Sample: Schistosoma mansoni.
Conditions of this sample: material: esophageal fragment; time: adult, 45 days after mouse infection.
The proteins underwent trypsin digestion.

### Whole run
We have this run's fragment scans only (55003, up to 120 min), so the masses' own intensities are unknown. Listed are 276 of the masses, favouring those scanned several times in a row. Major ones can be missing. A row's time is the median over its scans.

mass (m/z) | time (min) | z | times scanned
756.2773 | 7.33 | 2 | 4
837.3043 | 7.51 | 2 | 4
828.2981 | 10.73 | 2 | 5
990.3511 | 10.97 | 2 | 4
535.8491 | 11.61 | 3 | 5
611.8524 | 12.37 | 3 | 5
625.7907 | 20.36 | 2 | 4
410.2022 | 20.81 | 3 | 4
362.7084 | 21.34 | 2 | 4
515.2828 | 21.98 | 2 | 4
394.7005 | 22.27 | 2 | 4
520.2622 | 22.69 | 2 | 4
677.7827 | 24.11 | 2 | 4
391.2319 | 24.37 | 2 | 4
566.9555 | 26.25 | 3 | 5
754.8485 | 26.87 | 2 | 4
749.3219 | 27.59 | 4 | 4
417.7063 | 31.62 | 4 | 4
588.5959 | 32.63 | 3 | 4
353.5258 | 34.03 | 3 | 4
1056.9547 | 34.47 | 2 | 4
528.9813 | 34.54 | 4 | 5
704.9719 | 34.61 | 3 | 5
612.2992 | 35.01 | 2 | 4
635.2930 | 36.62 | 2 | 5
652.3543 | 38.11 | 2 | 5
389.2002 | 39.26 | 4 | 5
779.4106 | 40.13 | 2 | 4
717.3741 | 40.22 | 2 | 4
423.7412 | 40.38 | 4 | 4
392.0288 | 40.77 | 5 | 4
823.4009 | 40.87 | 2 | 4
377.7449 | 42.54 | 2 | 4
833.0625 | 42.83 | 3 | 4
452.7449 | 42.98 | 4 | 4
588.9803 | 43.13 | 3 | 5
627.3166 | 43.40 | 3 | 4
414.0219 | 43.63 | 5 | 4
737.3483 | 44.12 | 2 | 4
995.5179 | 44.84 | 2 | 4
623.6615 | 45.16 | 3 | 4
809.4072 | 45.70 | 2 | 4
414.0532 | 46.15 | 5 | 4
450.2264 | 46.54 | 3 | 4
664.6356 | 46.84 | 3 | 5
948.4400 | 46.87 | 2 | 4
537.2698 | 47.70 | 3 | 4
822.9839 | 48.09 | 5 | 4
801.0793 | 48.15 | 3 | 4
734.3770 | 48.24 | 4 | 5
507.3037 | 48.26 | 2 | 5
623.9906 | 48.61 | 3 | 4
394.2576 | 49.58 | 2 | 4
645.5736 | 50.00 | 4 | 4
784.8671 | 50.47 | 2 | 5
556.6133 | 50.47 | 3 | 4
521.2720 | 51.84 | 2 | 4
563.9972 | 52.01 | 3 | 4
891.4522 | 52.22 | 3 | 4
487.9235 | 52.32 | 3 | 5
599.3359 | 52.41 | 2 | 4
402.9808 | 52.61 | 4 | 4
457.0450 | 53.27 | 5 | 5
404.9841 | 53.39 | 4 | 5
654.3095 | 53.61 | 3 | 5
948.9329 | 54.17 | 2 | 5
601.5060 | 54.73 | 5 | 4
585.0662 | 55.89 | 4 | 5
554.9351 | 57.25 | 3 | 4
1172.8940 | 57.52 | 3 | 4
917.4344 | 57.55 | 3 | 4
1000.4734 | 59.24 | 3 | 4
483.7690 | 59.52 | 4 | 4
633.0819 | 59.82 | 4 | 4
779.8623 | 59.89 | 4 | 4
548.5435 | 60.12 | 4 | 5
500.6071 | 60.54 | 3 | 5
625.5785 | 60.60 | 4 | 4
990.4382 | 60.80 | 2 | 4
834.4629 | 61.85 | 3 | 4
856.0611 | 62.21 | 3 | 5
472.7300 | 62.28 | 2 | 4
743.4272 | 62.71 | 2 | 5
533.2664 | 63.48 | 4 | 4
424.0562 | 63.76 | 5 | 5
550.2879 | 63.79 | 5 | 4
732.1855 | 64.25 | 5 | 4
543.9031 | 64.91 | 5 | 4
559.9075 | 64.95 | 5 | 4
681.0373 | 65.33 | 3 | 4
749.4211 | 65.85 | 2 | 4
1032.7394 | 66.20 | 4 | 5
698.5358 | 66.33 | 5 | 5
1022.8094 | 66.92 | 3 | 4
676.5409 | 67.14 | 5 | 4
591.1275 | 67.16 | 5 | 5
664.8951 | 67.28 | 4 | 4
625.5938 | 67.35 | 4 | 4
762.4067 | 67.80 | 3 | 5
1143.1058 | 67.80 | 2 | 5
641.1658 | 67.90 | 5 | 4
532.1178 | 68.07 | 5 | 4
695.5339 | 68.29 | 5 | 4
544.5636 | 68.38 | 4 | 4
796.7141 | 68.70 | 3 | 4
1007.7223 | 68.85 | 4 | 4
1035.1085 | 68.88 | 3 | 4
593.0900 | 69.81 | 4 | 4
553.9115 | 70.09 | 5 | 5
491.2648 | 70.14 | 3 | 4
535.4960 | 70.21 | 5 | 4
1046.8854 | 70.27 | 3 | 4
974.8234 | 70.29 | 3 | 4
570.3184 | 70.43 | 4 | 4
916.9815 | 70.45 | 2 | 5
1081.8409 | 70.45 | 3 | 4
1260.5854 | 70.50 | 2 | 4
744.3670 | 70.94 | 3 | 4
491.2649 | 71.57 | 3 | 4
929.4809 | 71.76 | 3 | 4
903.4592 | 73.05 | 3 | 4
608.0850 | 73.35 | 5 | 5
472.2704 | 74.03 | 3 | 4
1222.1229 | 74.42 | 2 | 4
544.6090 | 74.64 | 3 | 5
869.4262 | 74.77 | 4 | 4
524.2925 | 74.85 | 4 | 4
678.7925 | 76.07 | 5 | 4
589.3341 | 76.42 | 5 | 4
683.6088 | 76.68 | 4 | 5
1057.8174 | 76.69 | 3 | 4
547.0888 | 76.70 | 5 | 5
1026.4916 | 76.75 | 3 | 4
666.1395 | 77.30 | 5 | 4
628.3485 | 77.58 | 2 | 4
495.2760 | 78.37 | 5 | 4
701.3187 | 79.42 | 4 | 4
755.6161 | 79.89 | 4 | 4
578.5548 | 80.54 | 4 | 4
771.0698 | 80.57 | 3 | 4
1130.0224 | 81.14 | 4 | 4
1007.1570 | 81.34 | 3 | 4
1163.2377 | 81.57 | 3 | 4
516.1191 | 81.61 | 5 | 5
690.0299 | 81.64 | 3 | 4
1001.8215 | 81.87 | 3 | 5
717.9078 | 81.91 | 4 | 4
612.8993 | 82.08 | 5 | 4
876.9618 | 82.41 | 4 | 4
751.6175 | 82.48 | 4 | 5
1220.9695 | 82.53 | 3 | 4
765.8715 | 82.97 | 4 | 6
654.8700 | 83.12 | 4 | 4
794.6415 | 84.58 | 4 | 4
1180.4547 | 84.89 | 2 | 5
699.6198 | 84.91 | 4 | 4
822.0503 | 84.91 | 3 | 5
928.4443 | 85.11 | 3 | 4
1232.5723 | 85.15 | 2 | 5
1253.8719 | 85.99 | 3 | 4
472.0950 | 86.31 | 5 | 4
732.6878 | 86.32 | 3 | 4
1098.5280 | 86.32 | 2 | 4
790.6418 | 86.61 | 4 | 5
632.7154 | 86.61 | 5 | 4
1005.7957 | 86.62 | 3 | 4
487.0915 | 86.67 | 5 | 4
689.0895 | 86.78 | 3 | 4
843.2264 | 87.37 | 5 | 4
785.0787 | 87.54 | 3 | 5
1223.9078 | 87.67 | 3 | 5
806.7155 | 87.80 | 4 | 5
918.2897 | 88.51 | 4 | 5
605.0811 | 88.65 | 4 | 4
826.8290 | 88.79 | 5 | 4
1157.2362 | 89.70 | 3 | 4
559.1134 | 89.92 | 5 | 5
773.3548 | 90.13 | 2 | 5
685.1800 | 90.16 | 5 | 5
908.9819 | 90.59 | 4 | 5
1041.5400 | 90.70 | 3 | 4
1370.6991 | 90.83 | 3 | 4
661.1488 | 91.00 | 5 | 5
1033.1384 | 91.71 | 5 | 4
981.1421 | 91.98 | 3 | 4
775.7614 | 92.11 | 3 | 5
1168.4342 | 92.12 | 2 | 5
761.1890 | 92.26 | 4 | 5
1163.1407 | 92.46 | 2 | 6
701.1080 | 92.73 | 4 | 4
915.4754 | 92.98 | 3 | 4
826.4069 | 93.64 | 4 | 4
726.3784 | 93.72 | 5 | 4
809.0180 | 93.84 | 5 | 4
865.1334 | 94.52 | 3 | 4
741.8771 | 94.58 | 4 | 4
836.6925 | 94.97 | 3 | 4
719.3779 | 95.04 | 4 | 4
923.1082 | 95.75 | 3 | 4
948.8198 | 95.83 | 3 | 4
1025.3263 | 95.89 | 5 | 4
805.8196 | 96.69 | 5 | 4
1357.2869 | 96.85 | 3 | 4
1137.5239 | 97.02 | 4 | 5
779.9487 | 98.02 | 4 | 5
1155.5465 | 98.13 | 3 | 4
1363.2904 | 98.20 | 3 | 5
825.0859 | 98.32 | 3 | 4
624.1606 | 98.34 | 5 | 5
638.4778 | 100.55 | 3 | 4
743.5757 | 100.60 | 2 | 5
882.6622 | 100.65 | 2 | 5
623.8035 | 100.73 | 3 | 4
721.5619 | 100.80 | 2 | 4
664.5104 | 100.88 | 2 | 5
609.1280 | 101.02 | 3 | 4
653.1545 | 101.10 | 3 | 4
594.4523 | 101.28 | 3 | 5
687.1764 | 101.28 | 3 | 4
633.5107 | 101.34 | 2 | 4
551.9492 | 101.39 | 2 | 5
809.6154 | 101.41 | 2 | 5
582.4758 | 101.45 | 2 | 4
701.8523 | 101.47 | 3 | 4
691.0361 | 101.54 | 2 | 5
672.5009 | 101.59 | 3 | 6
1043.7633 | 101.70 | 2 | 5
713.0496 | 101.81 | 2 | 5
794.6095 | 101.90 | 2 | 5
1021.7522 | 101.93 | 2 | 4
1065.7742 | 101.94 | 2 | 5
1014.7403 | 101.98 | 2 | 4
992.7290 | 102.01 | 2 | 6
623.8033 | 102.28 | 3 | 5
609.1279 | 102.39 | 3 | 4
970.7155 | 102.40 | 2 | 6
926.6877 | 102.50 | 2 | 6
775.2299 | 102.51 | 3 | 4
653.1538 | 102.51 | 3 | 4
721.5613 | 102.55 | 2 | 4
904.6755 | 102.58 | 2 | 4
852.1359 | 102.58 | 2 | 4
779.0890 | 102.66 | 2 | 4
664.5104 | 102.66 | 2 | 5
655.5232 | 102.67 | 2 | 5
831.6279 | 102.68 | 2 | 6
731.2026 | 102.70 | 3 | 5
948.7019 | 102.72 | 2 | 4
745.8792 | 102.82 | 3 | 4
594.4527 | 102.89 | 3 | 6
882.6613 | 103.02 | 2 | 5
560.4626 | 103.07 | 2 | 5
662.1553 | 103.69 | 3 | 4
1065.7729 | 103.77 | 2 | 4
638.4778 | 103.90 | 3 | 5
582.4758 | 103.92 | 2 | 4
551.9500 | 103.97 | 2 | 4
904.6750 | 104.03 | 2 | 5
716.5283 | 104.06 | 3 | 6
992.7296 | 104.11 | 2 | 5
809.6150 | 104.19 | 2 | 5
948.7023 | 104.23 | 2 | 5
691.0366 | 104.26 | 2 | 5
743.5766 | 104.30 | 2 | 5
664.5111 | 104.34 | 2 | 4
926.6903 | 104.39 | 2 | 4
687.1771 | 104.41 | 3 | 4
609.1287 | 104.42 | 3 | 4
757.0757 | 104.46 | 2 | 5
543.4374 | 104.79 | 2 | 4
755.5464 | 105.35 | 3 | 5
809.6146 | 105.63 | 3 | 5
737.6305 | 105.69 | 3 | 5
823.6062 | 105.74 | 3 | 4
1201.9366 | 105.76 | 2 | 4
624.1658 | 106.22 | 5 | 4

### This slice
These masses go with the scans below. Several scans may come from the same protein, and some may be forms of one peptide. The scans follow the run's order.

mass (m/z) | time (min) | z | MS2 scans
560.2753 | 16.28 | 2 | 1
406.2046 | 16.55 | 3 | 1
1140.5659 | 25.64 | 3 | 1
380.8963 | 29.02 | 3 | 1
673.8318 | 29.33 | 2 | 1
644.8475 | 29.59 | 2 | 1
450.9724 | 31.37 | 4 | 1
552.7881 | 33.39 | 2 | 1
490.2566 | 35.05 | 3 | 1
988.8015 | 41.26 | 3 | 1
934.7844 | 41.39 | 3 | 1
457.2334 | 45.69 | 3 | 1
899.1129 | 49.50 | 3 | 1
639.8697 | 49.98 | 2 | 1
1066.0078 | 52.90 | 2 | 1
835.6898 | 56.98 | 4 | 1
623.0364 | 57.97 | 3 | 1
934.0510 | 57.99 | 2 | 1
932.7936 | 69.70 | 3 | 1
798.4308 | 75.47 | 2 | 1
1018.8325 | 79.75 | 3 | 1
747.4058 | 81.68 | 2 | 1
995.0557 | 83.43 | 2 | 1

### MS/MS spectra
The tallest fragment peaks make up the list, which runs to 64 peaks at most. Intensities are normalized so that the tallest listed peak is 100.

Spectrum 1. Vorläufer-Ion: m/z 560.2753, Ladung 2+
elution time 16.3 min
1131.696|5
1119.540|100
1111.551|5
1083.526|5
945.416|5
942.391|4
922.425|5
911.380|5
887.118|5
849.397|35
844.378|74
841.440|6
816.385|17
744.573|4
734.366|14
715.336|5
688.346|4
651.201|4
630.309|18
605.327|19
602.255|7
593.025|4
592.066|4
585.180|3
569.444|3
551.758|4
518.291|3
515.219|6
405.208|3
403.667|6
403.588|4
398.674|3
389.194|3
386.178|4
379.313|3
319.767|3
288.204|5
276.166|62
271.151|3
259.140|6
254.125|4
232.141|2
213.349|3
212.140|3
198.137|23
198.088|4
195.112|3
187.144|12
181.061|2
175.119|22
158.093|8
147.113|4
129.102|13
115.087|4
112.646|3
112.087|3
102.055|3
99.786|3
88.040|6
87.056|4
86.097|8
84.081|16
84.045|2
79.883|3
Assignment: NRDESIETR
Chance of being right: 99%
Peaks accounted for:
175.119 y1
276.166 y2
405.208 y3
518.291 y4
605.327 y5
734.366 y6
849.397 y7
271.151 b2
386.178 b3
515.219 b4
602.255 b5
715.336 b6
844.378 b7
945.416 b8
158.093 y1-NH3
259.140 y2-NH3
254.125 b2-NH3
87.056 a1
816.385 a7
551.758 precursor-NH3²⁺
1119.540 precursor
84.045 imm(E-H2O)
86.097 imm(L/I)
88.040 imm(D)
102.055 imm(E)
112.087 imm(R-NH3)

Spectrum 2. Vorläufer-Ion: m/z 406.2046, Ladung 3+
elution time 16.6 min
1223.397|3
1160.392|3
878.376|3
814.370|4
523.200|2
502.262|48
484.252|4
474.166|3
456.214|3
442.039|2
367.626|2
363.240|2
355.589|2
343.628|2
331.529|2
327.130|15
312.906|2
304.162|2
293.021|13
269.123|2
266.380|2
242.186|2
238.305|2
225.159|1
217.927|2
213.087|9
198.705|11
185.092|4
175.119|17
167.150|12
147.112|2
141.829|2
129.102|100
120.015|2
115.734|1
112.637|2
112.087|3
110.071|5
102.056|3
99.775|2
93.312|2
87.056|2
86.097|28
Assignment: LKPDNM(+15.99)PTER
Chance of being right: 98%
Peaks accounted for:
175.119 y1
304.162 y2
502.262 y4
242.186 b2
484.252 y4-H2O
814.370 y7-CH4SO
225.159 b2-NH3
327.130 int. PDN
474.166 int. PDNM(+15.99)
86.097 imm(L/I)
87.056 imm(N)
102.056 imm(E)
112.087 imm(R-NH3)

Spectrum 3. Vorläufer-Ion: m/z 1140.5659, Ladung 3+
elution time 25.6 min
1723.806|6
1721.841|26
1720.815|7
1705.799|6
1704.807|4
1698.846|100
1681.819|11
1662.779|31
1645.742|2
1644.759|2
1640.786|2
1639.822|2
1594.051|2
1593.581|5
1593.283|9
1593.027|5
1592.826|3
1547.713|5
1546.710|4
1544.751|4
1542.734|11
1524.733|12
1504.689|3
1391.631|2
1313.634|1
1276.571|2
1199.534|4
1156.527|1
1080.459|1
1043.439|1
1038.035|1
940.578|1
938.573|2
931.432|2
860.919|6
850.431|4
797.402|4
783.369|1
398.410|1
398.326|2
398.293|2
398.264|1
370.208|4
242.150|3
Assignment: no confident match

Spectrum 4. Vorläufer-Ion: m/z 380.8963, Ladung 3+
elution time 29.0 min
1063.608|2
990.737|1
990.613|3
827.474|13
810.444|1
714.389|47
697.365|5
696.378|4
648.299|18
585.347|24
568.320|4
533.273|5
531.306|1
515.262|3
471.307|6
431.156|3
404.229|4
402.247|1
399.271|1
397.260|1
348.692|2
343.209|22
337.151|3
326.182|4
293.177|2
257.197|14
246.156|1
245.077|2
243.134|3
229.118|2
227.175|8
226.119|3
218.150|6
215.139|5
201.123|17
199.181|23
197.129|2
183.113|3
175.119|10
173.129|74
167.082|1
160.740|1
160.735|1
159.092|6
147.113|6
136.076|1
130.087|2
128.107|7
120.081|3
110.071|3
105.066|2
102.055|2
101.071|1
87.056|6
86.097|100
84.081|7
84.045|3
Assignment: SILLENKPAR
Chance of being right: 99%
Peaks accounted for:
175.119 y1
246.156 y2
343.209 y3
471.307 y4
585.347 y5
293.177 y5²⁺
714.389 y6
827.474 y7
201.123 b2
326.182 y3-NH3
568.320 y5-NH3
696.378 y6-H2O
697.365 y6-NH3
348.692 y6-H2O²⁺
810.444 y7-NH3
183.113 b2-H2O
173.129 a2
199.181 int. IL-CO
215.139 int. LE-CO
227.175 int. IL
243.134 int. LE
84.045 imm(E-H2O)
84.081 imm(K-NH3)
86.097 imm(L/I)
87.056 imm(N)
102.055 imm(E)

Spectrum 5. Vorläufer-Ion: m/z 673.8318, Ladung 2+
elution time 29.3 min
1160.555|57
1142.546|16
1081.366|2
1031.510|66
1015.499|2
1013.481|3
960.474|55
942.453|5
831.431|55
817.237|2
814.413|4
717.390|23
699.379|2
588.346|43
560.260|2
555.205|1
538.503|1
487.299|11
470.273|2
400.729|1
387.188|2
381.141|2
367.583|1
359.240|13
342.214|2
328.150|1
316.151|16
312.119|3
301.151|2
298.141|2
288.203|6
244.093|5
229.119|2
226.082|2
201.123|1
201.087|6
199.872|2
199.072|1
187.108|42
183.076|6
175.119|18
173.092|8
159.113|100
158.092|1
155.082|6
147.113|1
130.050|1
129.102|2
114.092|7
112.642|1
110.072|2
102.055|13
Assignment: SVEAENETQALR
Chance of being right: 99%
Peaks accounted for:
175.119 y1
288.203 y2
359.240 y3
487.299 y4
588.346 y5
717.390 y6
831.431 y7
960.474 y8
1031.510 y9
1160.555 y10
187.108 b2
316.151 b3
387.188 b4
158.092 y1-NH3
342.214 y3-NH3
470.273 y4-NH3
699.379 y6-H2O
814.413 y7-NH3
1142.546 y10-H2O
298.141 b3-H2O
159.113 a2
173.092 int. EA-CO
183.076 int. EA-H2O
201.087 int. EA
201.123 int. VE-CO
226.082 int. EN-H2O
229.119 int. VE
244.093 int. EN
301.151 int. TQA
102.055 imm(E)

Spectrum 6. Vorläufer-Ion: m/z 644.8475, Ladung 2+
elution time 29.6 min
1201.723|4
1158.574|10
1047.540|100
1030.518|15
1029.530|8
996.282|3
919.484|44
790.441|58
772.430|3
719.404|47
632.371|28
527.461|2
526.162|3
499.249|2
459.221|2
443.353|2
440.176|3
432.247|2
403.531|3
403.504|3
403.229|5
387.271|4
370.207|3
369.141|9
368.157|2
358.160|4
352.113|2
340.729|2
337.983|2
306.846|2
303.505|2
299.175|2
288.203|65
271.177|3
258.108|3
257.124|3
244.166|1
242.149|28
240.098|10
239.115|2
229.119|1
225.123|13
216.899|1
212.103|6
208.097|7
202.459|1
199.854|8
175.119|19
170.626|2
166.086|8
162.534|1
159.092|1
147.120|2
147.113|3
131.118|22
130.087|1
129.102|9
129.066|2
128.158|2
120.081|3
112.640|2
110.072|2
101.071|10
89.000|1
Assignment: IQQEASGTSVLR
Chance of being right: 99%
Peaks accounted for:
175.119 y1
288.203 y2
387.271 y3
632.371 y6
719.404 y7
790.441 y8
919.484 y9
1047.540 y10
242.149 b2
370.207 b3
499.249 b4
271.177 y2-NH3
772.430 y8-H2O
1029.530 y10-H2O
1030.518 y10-NH3
1158.574 y11-NH3
225.123 b2-NH3
240.098 int. QE-H2O
257.124 int. QQ
258.108 int. QE
101.071 imm(Q)

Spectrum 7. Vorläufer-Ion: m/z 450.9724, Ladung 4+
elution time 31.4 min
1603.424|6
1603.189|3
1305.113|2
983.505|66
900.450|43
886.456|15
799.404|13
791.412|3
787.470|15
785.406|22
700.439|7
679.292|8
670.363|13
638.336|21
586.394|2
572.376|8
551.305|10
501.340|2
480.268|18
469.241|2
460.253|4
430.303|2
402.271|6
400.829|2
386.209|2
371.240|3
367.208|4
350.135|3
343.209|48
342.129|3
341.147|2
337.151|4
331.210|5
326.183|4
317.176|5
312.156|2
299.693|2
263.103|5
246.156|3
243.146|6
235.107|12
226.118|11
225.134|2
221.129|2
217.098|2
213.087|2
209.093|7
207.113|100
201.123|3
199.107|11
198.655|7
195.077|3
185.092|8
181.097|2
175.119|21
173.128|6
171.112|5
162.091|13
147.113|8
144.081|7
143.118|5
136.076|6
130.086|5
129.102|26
Assignment: SFDPENKPTFSAHPAR
Chance of being right: 99%
Peaks accounted for:
175.119 y1
246.156 y2
343.209 y3
480.268 y4
551.305 y5
638.336 y6
785.406 y7
886.456 y8
983.505 y9
235.107 b2
350.135 b3
326.183 y3-NH3
217.098 b2-H2O
207.113 a2
171.112 int. PT-CO
181.097 int. PT-H2O
185.092 int. DP-CO
199.107 int. PT
213.087 int. DP
243.146 int. NK
263.103 int. FD
341.147 int. PEN
342.129 int. DPE
469.241 int. PENK
Likely interfering peptide: LSNGVAVIK [z=2] - y1 147.113, b2 201.123, y4 430.303, y6 586.394, y7 700.439, y8 787.470

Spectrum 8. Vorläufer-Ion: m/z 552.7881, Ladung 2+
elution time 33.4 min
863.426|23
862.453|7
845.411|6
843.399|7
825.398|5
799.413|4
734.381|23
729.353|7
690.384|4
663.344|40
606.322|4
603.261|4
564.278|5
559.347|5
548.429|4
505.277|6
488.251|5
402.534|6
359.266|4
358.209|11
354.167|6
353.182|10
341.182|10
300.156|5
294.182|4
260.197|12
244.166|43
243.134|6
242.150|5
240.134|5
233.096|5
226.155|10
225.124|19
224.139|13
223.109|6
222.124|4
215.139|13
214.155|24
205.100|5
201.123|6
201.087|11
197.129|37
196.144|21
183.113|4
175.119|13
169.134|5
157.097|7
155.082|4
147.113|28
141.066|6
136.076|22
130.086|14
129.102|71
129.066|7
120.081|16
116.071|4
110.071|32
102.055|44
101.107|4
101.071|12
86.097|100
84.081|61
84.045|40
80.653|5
Assignment: QLEAGTFNPK
Chance of being right: 99%
Peaks accounted for:
147.113 y1
244.166 y2
358.209 y3
505.277 y4
606.322 y5
663.344 y6
734.381 y7
863.426 y8
242.150 b2
129.102 y1-H2O
130.086 y1-NH3
226.155 y2-H2O
341.182 y3-NH3
488.251 y4-NH3
845.411 y8-H2O
224.139 b2-H2O
225.124 b2-NH3
353.182 b3-H2O
354.167 b3-NH3
729.353 b7-H2O
843.399 b8-H2O
101.071 a1
214.155 a2
129.066 int. AG
201.087 int. EA
215.139 int. LE-CO
243.134 int. LE
84.045 imm(E-H2O)
84.081 imm(K-NH3)
86.097 imm(L/I)
101.107 imm(K)
102.055 imm(E)
120.081 imm(F)

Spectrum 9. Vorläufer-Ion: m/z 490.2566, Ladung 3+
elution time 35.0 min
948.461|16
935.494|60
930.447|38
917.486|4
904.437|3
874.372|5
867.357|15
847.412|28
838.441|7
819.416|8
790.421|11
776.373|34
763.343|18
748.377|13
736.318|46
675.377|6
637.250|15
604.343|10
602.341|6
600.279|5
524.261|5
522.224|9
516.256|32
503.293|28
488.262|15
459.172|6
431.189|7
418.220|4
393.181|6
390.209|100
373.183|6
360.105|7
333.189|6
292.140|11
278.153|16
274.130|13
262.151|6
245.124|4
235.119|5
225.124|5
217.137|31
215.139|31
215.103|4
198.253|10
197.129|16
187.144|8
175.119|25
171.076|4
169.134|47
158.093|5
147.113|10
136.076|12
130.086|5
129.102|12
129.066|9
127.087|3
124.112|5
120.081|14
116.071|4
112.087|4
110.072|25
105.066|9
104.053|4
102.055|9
Assignment: EIGPHPYATIGASR
Chance of being right: 99%
Peaks accounted for:
175.119 y1
262.151 y2
333.189 y3
390.209 y4
503.293 y5
604.343 y6
675.377 y7
838.441 y8
935.494 y9
158.093 y1-NH3
245.124 y2-NH3
373.183 y4-NH3
917.486 y9-H2O
225.124 b2-H2O
516.256 b5-H2O
776.373 b7-H2O
847.412 b8-H2O
948.461 b9-H2O
102.055 a1
215.139 a2
129.066 int. GA
235.119 int. PH
292.140 int. GPH
110.072 imm(H)
112.087 imm(R-NH3)
136.076 imm(Y)

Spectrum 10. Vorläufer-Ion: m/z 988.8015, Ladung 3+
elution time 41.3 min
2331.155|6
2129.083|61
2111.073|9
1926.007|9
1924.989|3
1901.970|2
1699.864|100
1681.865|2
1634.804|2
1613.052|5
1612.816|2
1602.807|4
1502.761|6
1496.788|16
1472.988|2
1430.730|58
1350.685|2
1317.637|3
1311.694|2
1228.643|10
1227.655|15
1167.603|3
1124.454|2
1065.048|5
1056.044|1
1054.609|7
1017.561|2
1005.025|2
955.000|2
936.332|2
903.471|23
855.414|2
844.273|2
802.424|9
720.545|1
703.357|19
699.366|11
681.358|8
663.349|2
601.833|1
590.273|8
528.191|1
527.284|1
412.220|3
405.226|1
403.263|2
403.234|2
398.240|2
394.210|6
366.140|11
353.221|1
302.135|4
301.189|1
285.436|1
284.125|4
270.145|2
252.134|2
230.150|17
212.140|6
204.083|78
Assignment: EATKPTAPNITVLC(+57.02)TGPR, glycosylated (about 1038 Da of glycan, composition uncertain)
Chance of being right: 90%
Peaks accounted for:
590.273 y5
703.357 y6
802.424 y7
903.471 y8
1227.655 y11
302.135 b3
527.284 b5
699.366 b7
1496.788 b14
284.125 b3-H2O
412.220 b4-H2O
681.358 b7-H2O
366.140 HexHexNAc oxonium
528.191 Hex2HexNAc oxonium
1065.048 Y1²⁺
1926.007 Y0
2129.083 Y1
212.140 int. TK-H2O
230.150 int. TK
252.134 int. PTA-H2O
270.145 int. PTA
301.189 int. ATK
398.240 int. ATKP

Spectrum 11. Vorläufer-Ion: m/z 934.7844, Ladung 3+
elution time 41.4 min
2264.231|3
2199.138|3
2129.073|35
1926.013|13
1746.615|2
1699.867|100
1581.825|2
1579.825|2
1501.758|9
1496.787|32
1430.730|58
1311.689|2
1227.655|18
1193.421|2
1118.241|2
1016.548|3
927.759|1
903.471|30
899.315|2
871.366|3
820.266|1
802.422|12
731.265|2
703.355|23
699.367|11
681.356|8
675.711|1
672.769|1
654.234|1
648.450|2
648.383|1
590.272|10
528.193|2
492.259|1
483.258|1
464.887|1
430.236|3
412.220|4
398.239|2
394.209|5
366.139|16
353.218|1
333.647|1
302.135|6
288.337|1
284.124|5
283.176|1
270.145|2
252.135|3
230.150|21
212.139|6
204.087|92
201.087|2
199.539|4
Assignment: unidentified

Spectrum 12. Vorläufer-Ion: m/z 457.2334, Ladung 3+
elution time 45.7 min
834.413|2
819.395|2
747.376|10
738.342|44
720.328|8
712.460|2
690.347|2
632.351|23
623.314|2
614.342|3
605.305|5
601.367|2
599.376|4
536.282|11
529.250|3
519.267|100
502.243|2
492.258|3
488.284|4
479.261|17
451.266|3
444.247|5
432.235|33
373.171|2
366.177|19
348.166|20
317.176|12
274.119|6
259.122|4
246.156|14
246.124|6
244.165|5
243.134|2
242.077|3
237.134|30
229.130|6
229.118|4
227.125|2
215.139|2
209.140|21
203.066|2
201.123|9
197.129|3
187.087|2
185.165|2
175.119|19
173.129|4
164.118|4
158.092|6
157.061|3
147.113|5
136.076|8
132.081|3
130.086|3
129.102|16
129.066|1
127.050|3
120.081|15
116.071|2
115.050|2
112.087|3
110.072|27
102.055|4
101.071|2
Assignment: HVEIGSDLSWAR
Chance of being right: 99%
Peaks accounted for:
175.119 y1
246.156 y2
432.235 y3
519.267 y4
632.351 y5
747.376 y6
834.413 y7
237.134 b2
366.177 b3
479.261 b4
536.282 b5
623.314 b6
738.342 b7
158.092 y1-NH3
229.130 y2-NH3
502.243 y4-NH3
614.342 y5-H2O
348.166 b3-H2O
605.305 b6-H2O
720.328 b7-H2O
209.140 a2
451.266 a4
173.129 int. LS-CO
201.123 int. LS
203.066 int. SD
215.139 int. EI-CO
229.118 int. VE
243.134 int. EI
246.124 int. SW-CO
274.119 int. SW
373.171 int. IGSD
102.055 imm(E)
110.072 imm(H)
112.087 imm(R-NH3)

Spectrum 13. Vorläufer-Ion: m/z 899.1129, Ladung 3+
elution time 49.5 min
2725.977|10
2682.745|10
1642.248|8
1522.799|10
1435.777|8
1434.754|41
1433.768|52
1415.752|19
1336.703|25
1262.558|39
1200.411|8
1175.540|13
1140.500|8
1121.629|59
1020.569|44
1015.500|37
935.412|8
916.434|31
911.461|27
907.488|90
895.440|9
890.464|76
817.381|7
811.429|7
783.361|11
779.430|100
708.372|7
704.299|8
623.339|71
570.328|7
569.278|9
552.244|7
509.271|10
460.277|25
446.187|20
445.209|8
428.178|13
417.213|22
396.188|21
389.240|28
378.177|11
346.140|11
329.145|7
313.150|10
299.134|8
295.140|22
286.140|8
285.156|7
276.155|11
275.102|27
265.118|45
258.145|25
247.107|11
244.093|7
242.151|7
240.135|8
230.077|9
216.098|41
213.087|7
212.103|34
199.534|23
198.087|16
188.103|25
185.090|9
Assignment: NTTELKNDVC(+57.02)SPGGTTIQGVYALEK
Chance of being right: 99%
Peaks accounted for:
276.155 y2
389.240 y3
460.277 y4
623.339 y5
779.430 y7
907.488 y8
1020.569 y9
1121.629 y10
1336.703 y13
1433.768 y14
216.098 b2
446.187 b4
916.434 b8
1015.500 b9
1175.540 b10
1262.558 b11
258.145 y2-H2O
1415.752 y14-H2O
708.372 y14-H2O²⁺
198.087 b2-H2O
299.134 b3-H2O
428.178 b4-H2O
188.103 a2
212.103 int. PGG
230.077 int. ND
242.151 int. IQ
285.156 int. QGV
313.150 int. PGGT
329.145 int. NDV

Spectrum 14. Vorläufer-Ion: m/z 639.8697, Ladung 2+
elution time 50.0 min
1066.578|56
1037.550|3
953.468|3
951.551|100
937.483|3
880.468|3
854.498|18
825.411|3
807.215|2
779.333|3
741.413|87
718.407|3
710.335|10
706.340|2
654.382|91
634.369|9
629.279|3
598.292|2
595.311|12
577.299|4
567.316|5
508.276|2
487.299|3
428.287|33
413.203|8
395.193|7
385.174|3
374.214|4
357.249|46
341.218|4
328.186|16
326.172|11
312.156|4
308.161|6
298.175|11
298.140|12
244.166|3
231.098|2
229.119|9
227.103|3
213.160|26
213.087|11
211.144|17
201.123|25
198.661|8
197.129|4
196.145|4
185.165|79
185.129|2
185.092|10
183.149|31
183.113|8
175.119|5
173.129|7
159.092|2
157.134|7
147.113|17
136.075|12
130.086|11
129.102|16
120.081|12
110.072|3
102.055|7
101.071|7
Assignment: IVDPLSPEAPIK
Chance of being right: 99%
Peaks accounted for:
147.113 y1
357.249 y3
428.287 y4
654.382 y6
741.413 y7
854.498 y8
951.551 y9
1066.578 y10
213.160 b2
328.186 b3
129.102 y1-H2O
130.086 y1-NH3
185.165 a2
173.129 int. LS-CO
183.113 int. LS-H2O
183.149 int. PL-CO
185.092 int. SP
201.123 int. LS
211.144 int. PL
213.087 int. DP
227.103 int. PE
298.140 int. PEA
298.175 int. PLS
312.156 int. VDP
326.172 int. DPL
385.174 int. SPEA
395.193 int. PEAP
413.203 int. DPLS
508.276 int. PEAPI
595.311 int. PLSPEA
102.055 imm(E)

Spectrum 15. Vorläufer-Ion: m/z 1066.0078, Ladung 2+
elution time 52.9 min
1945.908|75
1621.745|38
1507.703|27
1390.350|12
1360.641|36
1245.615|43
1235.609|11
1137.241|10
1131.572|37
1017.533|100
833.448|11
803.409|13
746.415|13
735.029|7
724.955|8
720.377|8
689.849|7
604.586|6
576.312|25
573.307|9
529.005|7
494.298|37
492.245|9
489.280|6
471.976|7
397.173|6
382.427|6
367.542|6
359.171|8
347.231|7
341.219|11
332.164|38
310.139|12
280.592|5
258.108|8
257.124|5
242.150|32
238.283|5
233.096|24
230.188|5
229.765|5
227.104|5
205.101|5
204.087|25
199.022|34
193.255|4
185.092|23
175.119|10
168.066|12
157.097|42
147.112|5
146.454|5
Assignment: SPPDLNFDNNPSSGISSNLR
Chance of being right: 99%
Peaks accounted for:
175.119 y1
489.280 y4
576.312 y5
746.415 y7
833.448 y8
1017.533 y10
1131.572 y11
1245.615 y12
1360.641 y13
1507.703 y14
1621.745 y15
185.092 b2
397.173 b4
492.245 b5-H2O
157.097 a2
310.139 int. PPD

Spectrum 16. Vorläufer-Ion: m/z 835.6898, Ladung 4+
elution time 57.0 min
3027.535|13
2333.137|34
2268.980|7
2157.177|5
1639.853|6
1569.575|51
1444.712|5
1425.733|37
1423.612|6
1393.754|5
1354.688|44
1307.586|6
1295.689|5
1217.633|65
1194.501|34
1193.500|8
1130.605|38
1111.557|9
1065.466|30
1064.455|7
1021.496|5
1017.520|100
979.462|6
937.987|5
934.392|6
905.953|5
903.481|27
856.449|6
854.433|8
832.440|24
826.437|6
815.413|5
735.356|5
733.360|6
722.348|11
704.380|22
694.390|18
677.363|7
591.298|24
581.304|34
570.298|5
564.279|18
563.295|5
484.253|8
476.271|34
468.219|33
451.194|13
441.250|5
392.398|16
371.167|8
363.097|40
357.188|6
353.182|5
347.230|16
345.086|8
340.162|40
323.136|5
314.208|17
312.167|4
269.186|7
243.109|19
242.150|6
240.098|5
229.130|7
Assignment: SILPNQQLINQDQHATIAHSINAQIDESIK
Chance of being right: 99%
Peaks accounted for:
347.230 y3
476.271 y4
591.298 y5
704.380 y6
832.440 y7
903.481 y8
1017.520 y9
1130.605 y10
1217.633 y11
1354.688 y12
1425.733 y13
1639.853 y15
2333.137 y21
314.208 b3
815.413 b14²⁺
242.150 int. QL
243.109 int. NQ
340.162 int. PNQ
371.167 int. NQQ
468.219 int. PNQQ
484.253 int. NQQL
581.304 int. PNQQL
694.390 int. PNQQLI

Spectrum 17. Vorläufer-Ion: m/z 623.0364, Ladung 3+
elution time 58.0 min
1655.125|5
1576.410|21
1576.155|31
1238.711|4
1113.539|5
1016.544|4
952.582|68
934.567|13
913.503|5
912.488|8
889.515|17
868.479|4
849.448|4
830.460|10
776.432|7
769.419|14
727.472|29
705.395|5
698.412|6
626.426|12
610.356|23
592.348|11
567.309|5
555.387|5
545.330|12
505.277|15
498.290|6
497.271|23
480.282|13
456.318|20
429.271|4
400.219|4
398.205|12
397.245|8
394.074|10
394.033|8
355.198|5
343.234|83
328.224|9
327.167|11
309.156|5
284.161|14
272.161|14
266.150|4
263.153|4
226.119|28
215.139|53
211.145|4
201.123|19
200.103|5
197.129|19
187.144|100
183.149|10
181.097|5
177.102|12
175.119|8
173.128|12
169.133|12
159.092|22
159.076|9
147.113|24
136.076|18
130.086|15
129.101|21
Assignment: TILTSISAQPQTAVIPVK
Chance of being right: 99%
Peaks accounted for:
147.113 y1
343.234 y3
456.318 y4
555.387 y5
626.426 y6
727.472 y7
952.582 y9
1238.711 y12
215.139 b2
328.224 b3
429.271 b4
129.101 y1-H2O
130.086 y1-NH3
934.567 y9-H2O
197.129 b2-H2O
498.290 b5-H2O
698.412 b7-H2O
187.144 a2
159.076 int. SA
173.128 int. SI-CO
200.103 int. AQ
201.123 int. SI
226.119 int. QP
272.161 int. ISA
309.156 int. PQT-H2O
327.167 int. PQT
398.205 int. PQTA
400.219 int. ISAQ
497.271 int. PQTAV
610.356 int. PQTAVI
Likely interfering peptide: IPM(+15.99)LASLPNFK [z=2] - b2 211.145, y4 505.277, y6 705.395, y7 776.432, y8 889.515

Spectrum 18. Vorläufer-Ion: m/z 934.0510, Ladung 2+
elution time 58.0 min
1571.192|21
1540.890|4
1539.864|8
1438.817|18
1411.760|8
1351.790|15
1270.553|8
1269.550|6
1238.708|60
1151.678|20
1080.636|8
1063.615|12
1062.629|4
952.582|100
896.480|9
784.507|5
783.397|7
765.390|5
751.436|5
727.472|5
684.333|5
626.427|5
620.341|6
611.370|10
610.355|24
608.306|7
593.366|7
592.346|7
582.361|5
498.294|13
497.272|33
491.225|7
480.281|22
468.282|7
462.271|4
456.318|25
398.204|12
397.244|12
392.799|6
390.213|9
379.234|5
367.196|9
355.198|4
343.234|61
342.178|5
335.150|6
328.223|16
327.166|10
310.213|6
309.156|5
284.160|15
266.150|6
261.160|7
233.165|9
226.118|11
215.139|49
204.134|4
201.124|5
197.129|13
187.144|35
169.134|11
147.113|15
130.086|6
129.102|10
Same neutral mass as scan 17, in a different charge state and at about the same time. Shared peaks include scan 17's b3, y1, y3, y4, y6, y7, y9 and y12.
Assignment: TILTSISAQPQTAVIPVK
Chance of being right: 99%
Peaks accounted for:
147.113 y1
343.234 y3
456.318 y4
626.427 y6
727.472 y7
952.582 y9
1080.636 y10
1151.678 y11
1238.708 y12
1351.790 y13
1438.817 y14
1539.864 y15
215.139 b2
328.223 b3
129.102 y1-H2O
130.086 y1-NH3
468.282 y9-NH3²⁺
1062.629 y10-H2O
1063.615 y10-NH3
197.129 b2-H2O
310.213 b3-H2O
498.294 b5-H2O
611.370 b6-H2O
187.144 a2
201.124 int. SI
226.118 int. QP
309.156 int. PQT-H2O
327.166 int. PQT
398.204 int. PQTA
497.272 int. PQTAV
610.355 int. PQTAVI

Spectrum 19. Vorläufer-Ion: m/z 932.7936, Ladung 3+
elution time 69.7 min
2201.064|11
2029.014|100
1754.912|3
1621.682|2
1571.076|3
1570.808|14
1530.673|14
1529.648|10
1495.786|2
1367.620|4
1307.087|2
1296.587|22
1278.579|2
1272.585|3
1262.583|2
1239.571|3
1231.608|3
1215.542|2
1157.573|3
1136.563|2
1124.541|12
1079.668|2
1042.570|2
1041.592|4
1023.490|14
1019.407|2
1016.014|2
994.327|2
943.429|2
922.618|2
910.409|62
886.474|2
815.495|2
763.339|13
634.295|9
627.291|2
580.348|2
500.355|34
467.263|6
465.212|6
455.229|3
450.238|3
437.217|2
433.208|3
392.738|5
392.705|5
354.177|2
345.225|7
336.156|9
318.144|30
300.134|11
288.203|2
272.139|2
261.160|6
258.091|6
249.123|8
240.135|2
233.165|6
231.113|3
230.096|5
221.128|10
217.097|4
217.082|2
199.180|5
Assignment: FSTFLGDPC(+57.02)PYEGGARPELSDLLVR
Chance of being right: 90%
Peaks accounted for:
500.355 y4
815.495 y7
1041.592 y9
886.474 y16²⁺
2029.014 y18
2201.064 y20
1157.573 y21²⁺
336.156 b3
1754.912 y16-NH3
217.097 b2-H2O
318.144 b3-H2O
465.212 b4-H2O
433.208 int. FLGD

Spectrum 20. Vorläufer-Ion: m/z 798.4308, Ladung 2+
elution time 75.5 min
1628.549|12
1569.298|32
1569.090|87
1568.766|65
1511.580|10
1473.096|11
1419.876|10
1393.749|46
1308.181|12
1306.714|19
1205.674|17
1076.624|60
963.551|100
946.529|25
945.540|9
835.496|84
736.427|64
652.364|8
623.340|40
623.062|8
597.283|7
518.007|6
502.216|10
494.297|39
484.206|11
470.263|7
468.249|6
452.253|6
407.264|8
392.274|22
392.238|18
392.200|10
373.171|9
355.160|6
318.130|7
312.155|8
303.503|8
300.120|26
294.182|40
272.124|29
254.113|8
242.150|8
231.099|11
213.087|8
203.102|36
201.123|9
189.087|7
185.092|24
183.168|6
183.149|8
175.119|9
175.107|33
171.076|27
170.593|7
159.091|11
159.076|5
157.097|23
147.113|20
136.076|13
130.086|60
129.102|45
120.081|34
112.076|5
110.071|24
Assignment: TTSTEIQVIESIFK
Chance of being right: 99%
Peaks accounted for:
147.113 y1
294.182 y2
407.264 y3
494.297 y4
623.340 y5
736.427 y6
835.496 y7
963.551 y8
1076.624 y9
1205.674 y10
1306.714 y11
1393.749 y12
203.102 b2
129.102 y1-H2O
130.086 y1-NH3
945.540 y8-H2O
946.529 y8-NH3
185.092 b2-H2O
272.124 b3-H2O
373.171 b4-H2O
502.216 b5-H2O
175.107 a2
171.076 int. TS-H2O
189.087 int. TS
201.123 int. SI
213.087 int. TE-H2O
231.099 int. TE
242.150 int. IQ
300.120 int. STE-H2O
318.130 int. STE
470.263 int. EIQV
120.081 imm(F)

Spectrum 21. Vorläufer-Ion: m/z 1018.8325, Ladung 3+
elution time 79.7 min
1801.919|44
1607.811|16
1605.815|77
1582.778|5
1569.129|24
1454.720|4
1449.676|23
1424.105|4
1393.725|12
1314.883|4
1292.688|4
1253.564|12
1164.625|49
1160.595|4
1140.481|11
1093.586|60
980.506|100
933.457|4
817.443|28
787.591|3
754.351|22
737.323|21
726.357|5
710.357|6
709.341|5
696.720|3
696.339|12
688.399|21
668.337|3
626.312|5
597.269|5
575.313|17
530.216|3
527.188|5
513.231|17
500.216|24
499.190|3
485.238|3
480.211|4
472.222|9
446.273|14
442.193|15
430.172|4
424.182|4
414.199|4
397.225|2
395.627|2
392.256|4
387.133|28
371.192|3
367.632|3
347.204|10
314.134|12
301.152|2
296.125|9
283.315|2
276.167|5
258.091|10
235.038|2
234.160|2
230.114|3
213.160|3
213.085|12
Assignment: WAGDNPIPC(+57.02)EIPVPDTQAIYEIEVATR
Chance of being right: 99%
Peaks accounted for:
276.167 y2
347.204 y3
446.273 y4
575.313 y5
688.399 y6
817.443 y7
980.506 y8
1093.586 y9
1164.625 y10
1292.688 y11
1393.725 y12
1605.815 y14
1801.919 y16
430.172 b4
754.351 b7
1140.481 b10
1253.564 b11
1449.676 b13
527.188 b5-NH3
737.323 b7-NH3
726.357 a7
213.085 int. PD
230.114 int. TQ
258.091 int. PC(+57.02)
296.125 int. PDT-H2O
301.152 int. TQA
314.134 int. PDT
387.133 int. PC(+57.02)E
442.193 int. PDTQ
500.216 int. IPC(+57.02)E
513.231 int. PDTQA
597.269 int. PIPC(+57.02)E
626.312 int. PDTQAI
696.339 int. PC(+57.02)EIPV
710.357 int. PIPC(+57.02)EI

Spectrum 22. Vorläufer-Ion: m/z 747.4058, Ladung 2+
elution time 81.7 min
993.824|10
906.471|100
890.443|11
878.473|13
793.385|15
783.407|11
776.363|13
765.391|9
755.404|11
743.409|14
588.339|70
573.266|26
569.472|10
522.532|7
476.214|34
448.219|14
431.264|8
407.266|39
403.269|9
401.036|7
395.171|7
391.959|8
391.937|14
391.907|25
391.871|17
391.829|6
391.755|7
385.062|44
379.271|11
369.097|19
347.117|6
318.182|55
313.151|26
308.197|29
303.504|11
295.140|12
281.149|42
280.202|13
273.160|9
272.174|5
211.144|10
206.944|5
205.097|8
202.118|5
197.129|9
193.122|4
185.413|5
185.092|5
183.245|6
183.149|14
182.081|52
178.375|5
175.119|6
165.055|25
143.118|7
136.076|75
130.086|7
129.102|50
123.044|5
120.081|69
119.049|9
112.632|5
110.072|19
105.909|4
Assignment: FGILPSQYPPIVY
Chance of being right: 99%
Peaks accounted for:
182.081 y1
281.149 y2
588.339 y5
205.097 b2
318.182 b3
431.264 b4
743.409 b7
906.471 b8
403.269 a4
878.473 a8
183.149 int. LP-CO
185.092 int. PS
211.144 int. LP
295.140 int. PSQ-H2O
308.197 int. PPI
313.151 int. PSQ
407.266 int. PPIV
476.214 int. PSQY
573.266 int. PSQYP
120.081 imm(F)
136.076 imm(Y)

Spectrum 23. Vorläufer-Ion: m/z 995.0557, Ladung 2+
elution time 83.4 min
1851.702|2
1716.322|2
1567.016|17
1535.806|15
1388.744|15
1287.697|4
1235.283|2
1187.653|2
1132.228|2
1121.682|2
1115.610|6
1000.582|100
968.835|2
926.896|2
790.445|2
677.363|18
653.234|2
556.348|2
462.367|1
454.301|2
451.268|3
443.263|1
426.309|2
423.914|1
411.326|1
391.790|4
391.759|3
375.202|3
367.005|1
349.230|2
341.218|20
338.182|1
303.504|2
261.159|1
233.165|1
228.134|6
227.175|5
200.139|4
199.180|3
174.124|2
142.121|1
Assignment: LLNLFTTADPILPELYR
Chance of being right: 99%
Peaks accounted for:
338.182 y2
451.268 y3
677.363 y5
790.445 y6
1000.582 y8
1115.610 y9
1287.697 y11
1388.744 y12
1535.806 y13
227.175 b2
341.218 b3
454.301 b4
199.180 a2
426.309 a4
200.139 int. LN-CO
228.134 int. LN
233.165 int. LF-CO
261.159 int. LF
375.202 int. NLF

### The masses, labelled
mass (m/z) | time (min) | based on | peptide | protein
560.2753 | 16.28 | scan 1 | NRDESIETR | Ig-like domain-containing protein (A0A5K4FAN4)
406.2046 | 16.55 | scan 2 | LKPDNM(+15.99)PTER | Ig-like domain-containing protein (A0A5K4FAN4)
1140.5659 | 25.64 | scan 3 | unknown | -
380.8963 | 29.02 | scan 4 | SILLENKPAR | Ig-like domain-containing protein (A0A5K4FAN4)
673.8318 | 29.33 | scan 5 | SVEAENETQALR | UBX domain-containing protein (A0A3Q0KD47)
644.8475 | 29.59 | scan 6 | IQQEASGTSVLR | UBX domain-containing protein (A0A3Q0KD47)
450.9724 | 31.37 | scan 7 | SFDPENKPTFSAHPAR | Nucleolar protein 10 (C4QM46)
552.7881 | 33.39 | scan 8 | QLEAGTFNPK | Nop domain-containing protein (A0A5K4F2Q5)
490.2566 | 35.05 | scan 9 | EIGPHPYATIGASR | Ig-like domain-containing protein (A0A5K4FAN4)
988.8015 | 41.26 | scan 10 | EATKPTAPNITVLC(+57.02)TGPR carrying about 1038 Da of N-glycan of unsettled composition | Ig-like domain-containing protein (A0A5K4FAN4)
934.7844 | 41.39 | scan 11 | unknown | -
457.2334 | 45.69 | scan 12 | HVEIGSDLSWAR | Ig-like domain-containing protein (A0A5K4FAN4)
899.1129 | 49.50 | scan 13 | NTTELKNDVC(+57.02)SPGGTTIQGVYALEK | pyrroline-5-carboxylate reductase (G4V8Z5)
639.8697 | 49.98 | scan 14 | IVDPLSPEAPIK | Ig-like domain-containing protein (A0A5K4FAN4)
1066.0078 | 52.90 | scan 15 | SPPDLNFDNNPSSGISSNLR | Ig-like domain-containing protein (A0A5K4FAN4)
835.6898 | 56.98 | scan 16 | SILPNQQLINQDQHATIAHSINAQIDESIK | Ig-like domain-containing protein (A0A5K4FAN4)
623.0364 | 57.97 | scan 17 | TILTSISAQPQTAVIPVK | Ig-like domain-containing protein (A0A5K4FAN4)
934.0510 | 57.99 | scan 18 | TILTSISAQPQTAVIPVK | Ig-like domain-containing protein (A0A5K4FAN4)
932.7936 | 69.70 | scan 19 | FSTFLGDPC(+57.02)PYEGGARPELSDLLVR | Ig-like domain-containing protein (A0A5K4FAN4)
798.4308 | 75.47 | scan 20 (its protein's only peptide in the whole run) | TTSTEIQVIESIFK | EIF6 (rests on one peptide)
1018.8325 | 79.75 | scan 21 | WAGDNPIPC(+57.02)EIPVPDTQAIYEIEVATR | Ig-like domain-containing protein (A0A5K4FAN4)
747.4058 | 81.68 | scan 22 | FGILPSQYPPIVY | Nucleolar protein 10 (C4QM46)
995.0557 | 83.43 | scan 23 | LLNLFTTADPILPELYR | UBX domain-containing protein (A0A3Q0KD47)

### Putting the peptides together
- Scans 1, 2, 4, 9, 10, 12, 14, 15, 16, 17, 18, 19 and 21: 12 peptides of Ig-like domain-containing protein (A0A5K4FAN4). These scans cover residues 71-104, 245-268, 324-353, 363-372, 654-662, 767-784, 795-804, 851-868, 922-946 and 1013-1039 of its 1092 residues.
- Scans 5, 6 and 23: 3 peptides of UBX domain-containing protein (A0A3Q0KD47). These scans cover residues 90-101, 291-307 and 465-476 of its 486 residues.
- Scans 7 and 22: 2 peptides of Nucleolar protein 10 (C4QM46). These scans cover residues 19-34 and 52-64 of its 64 residues.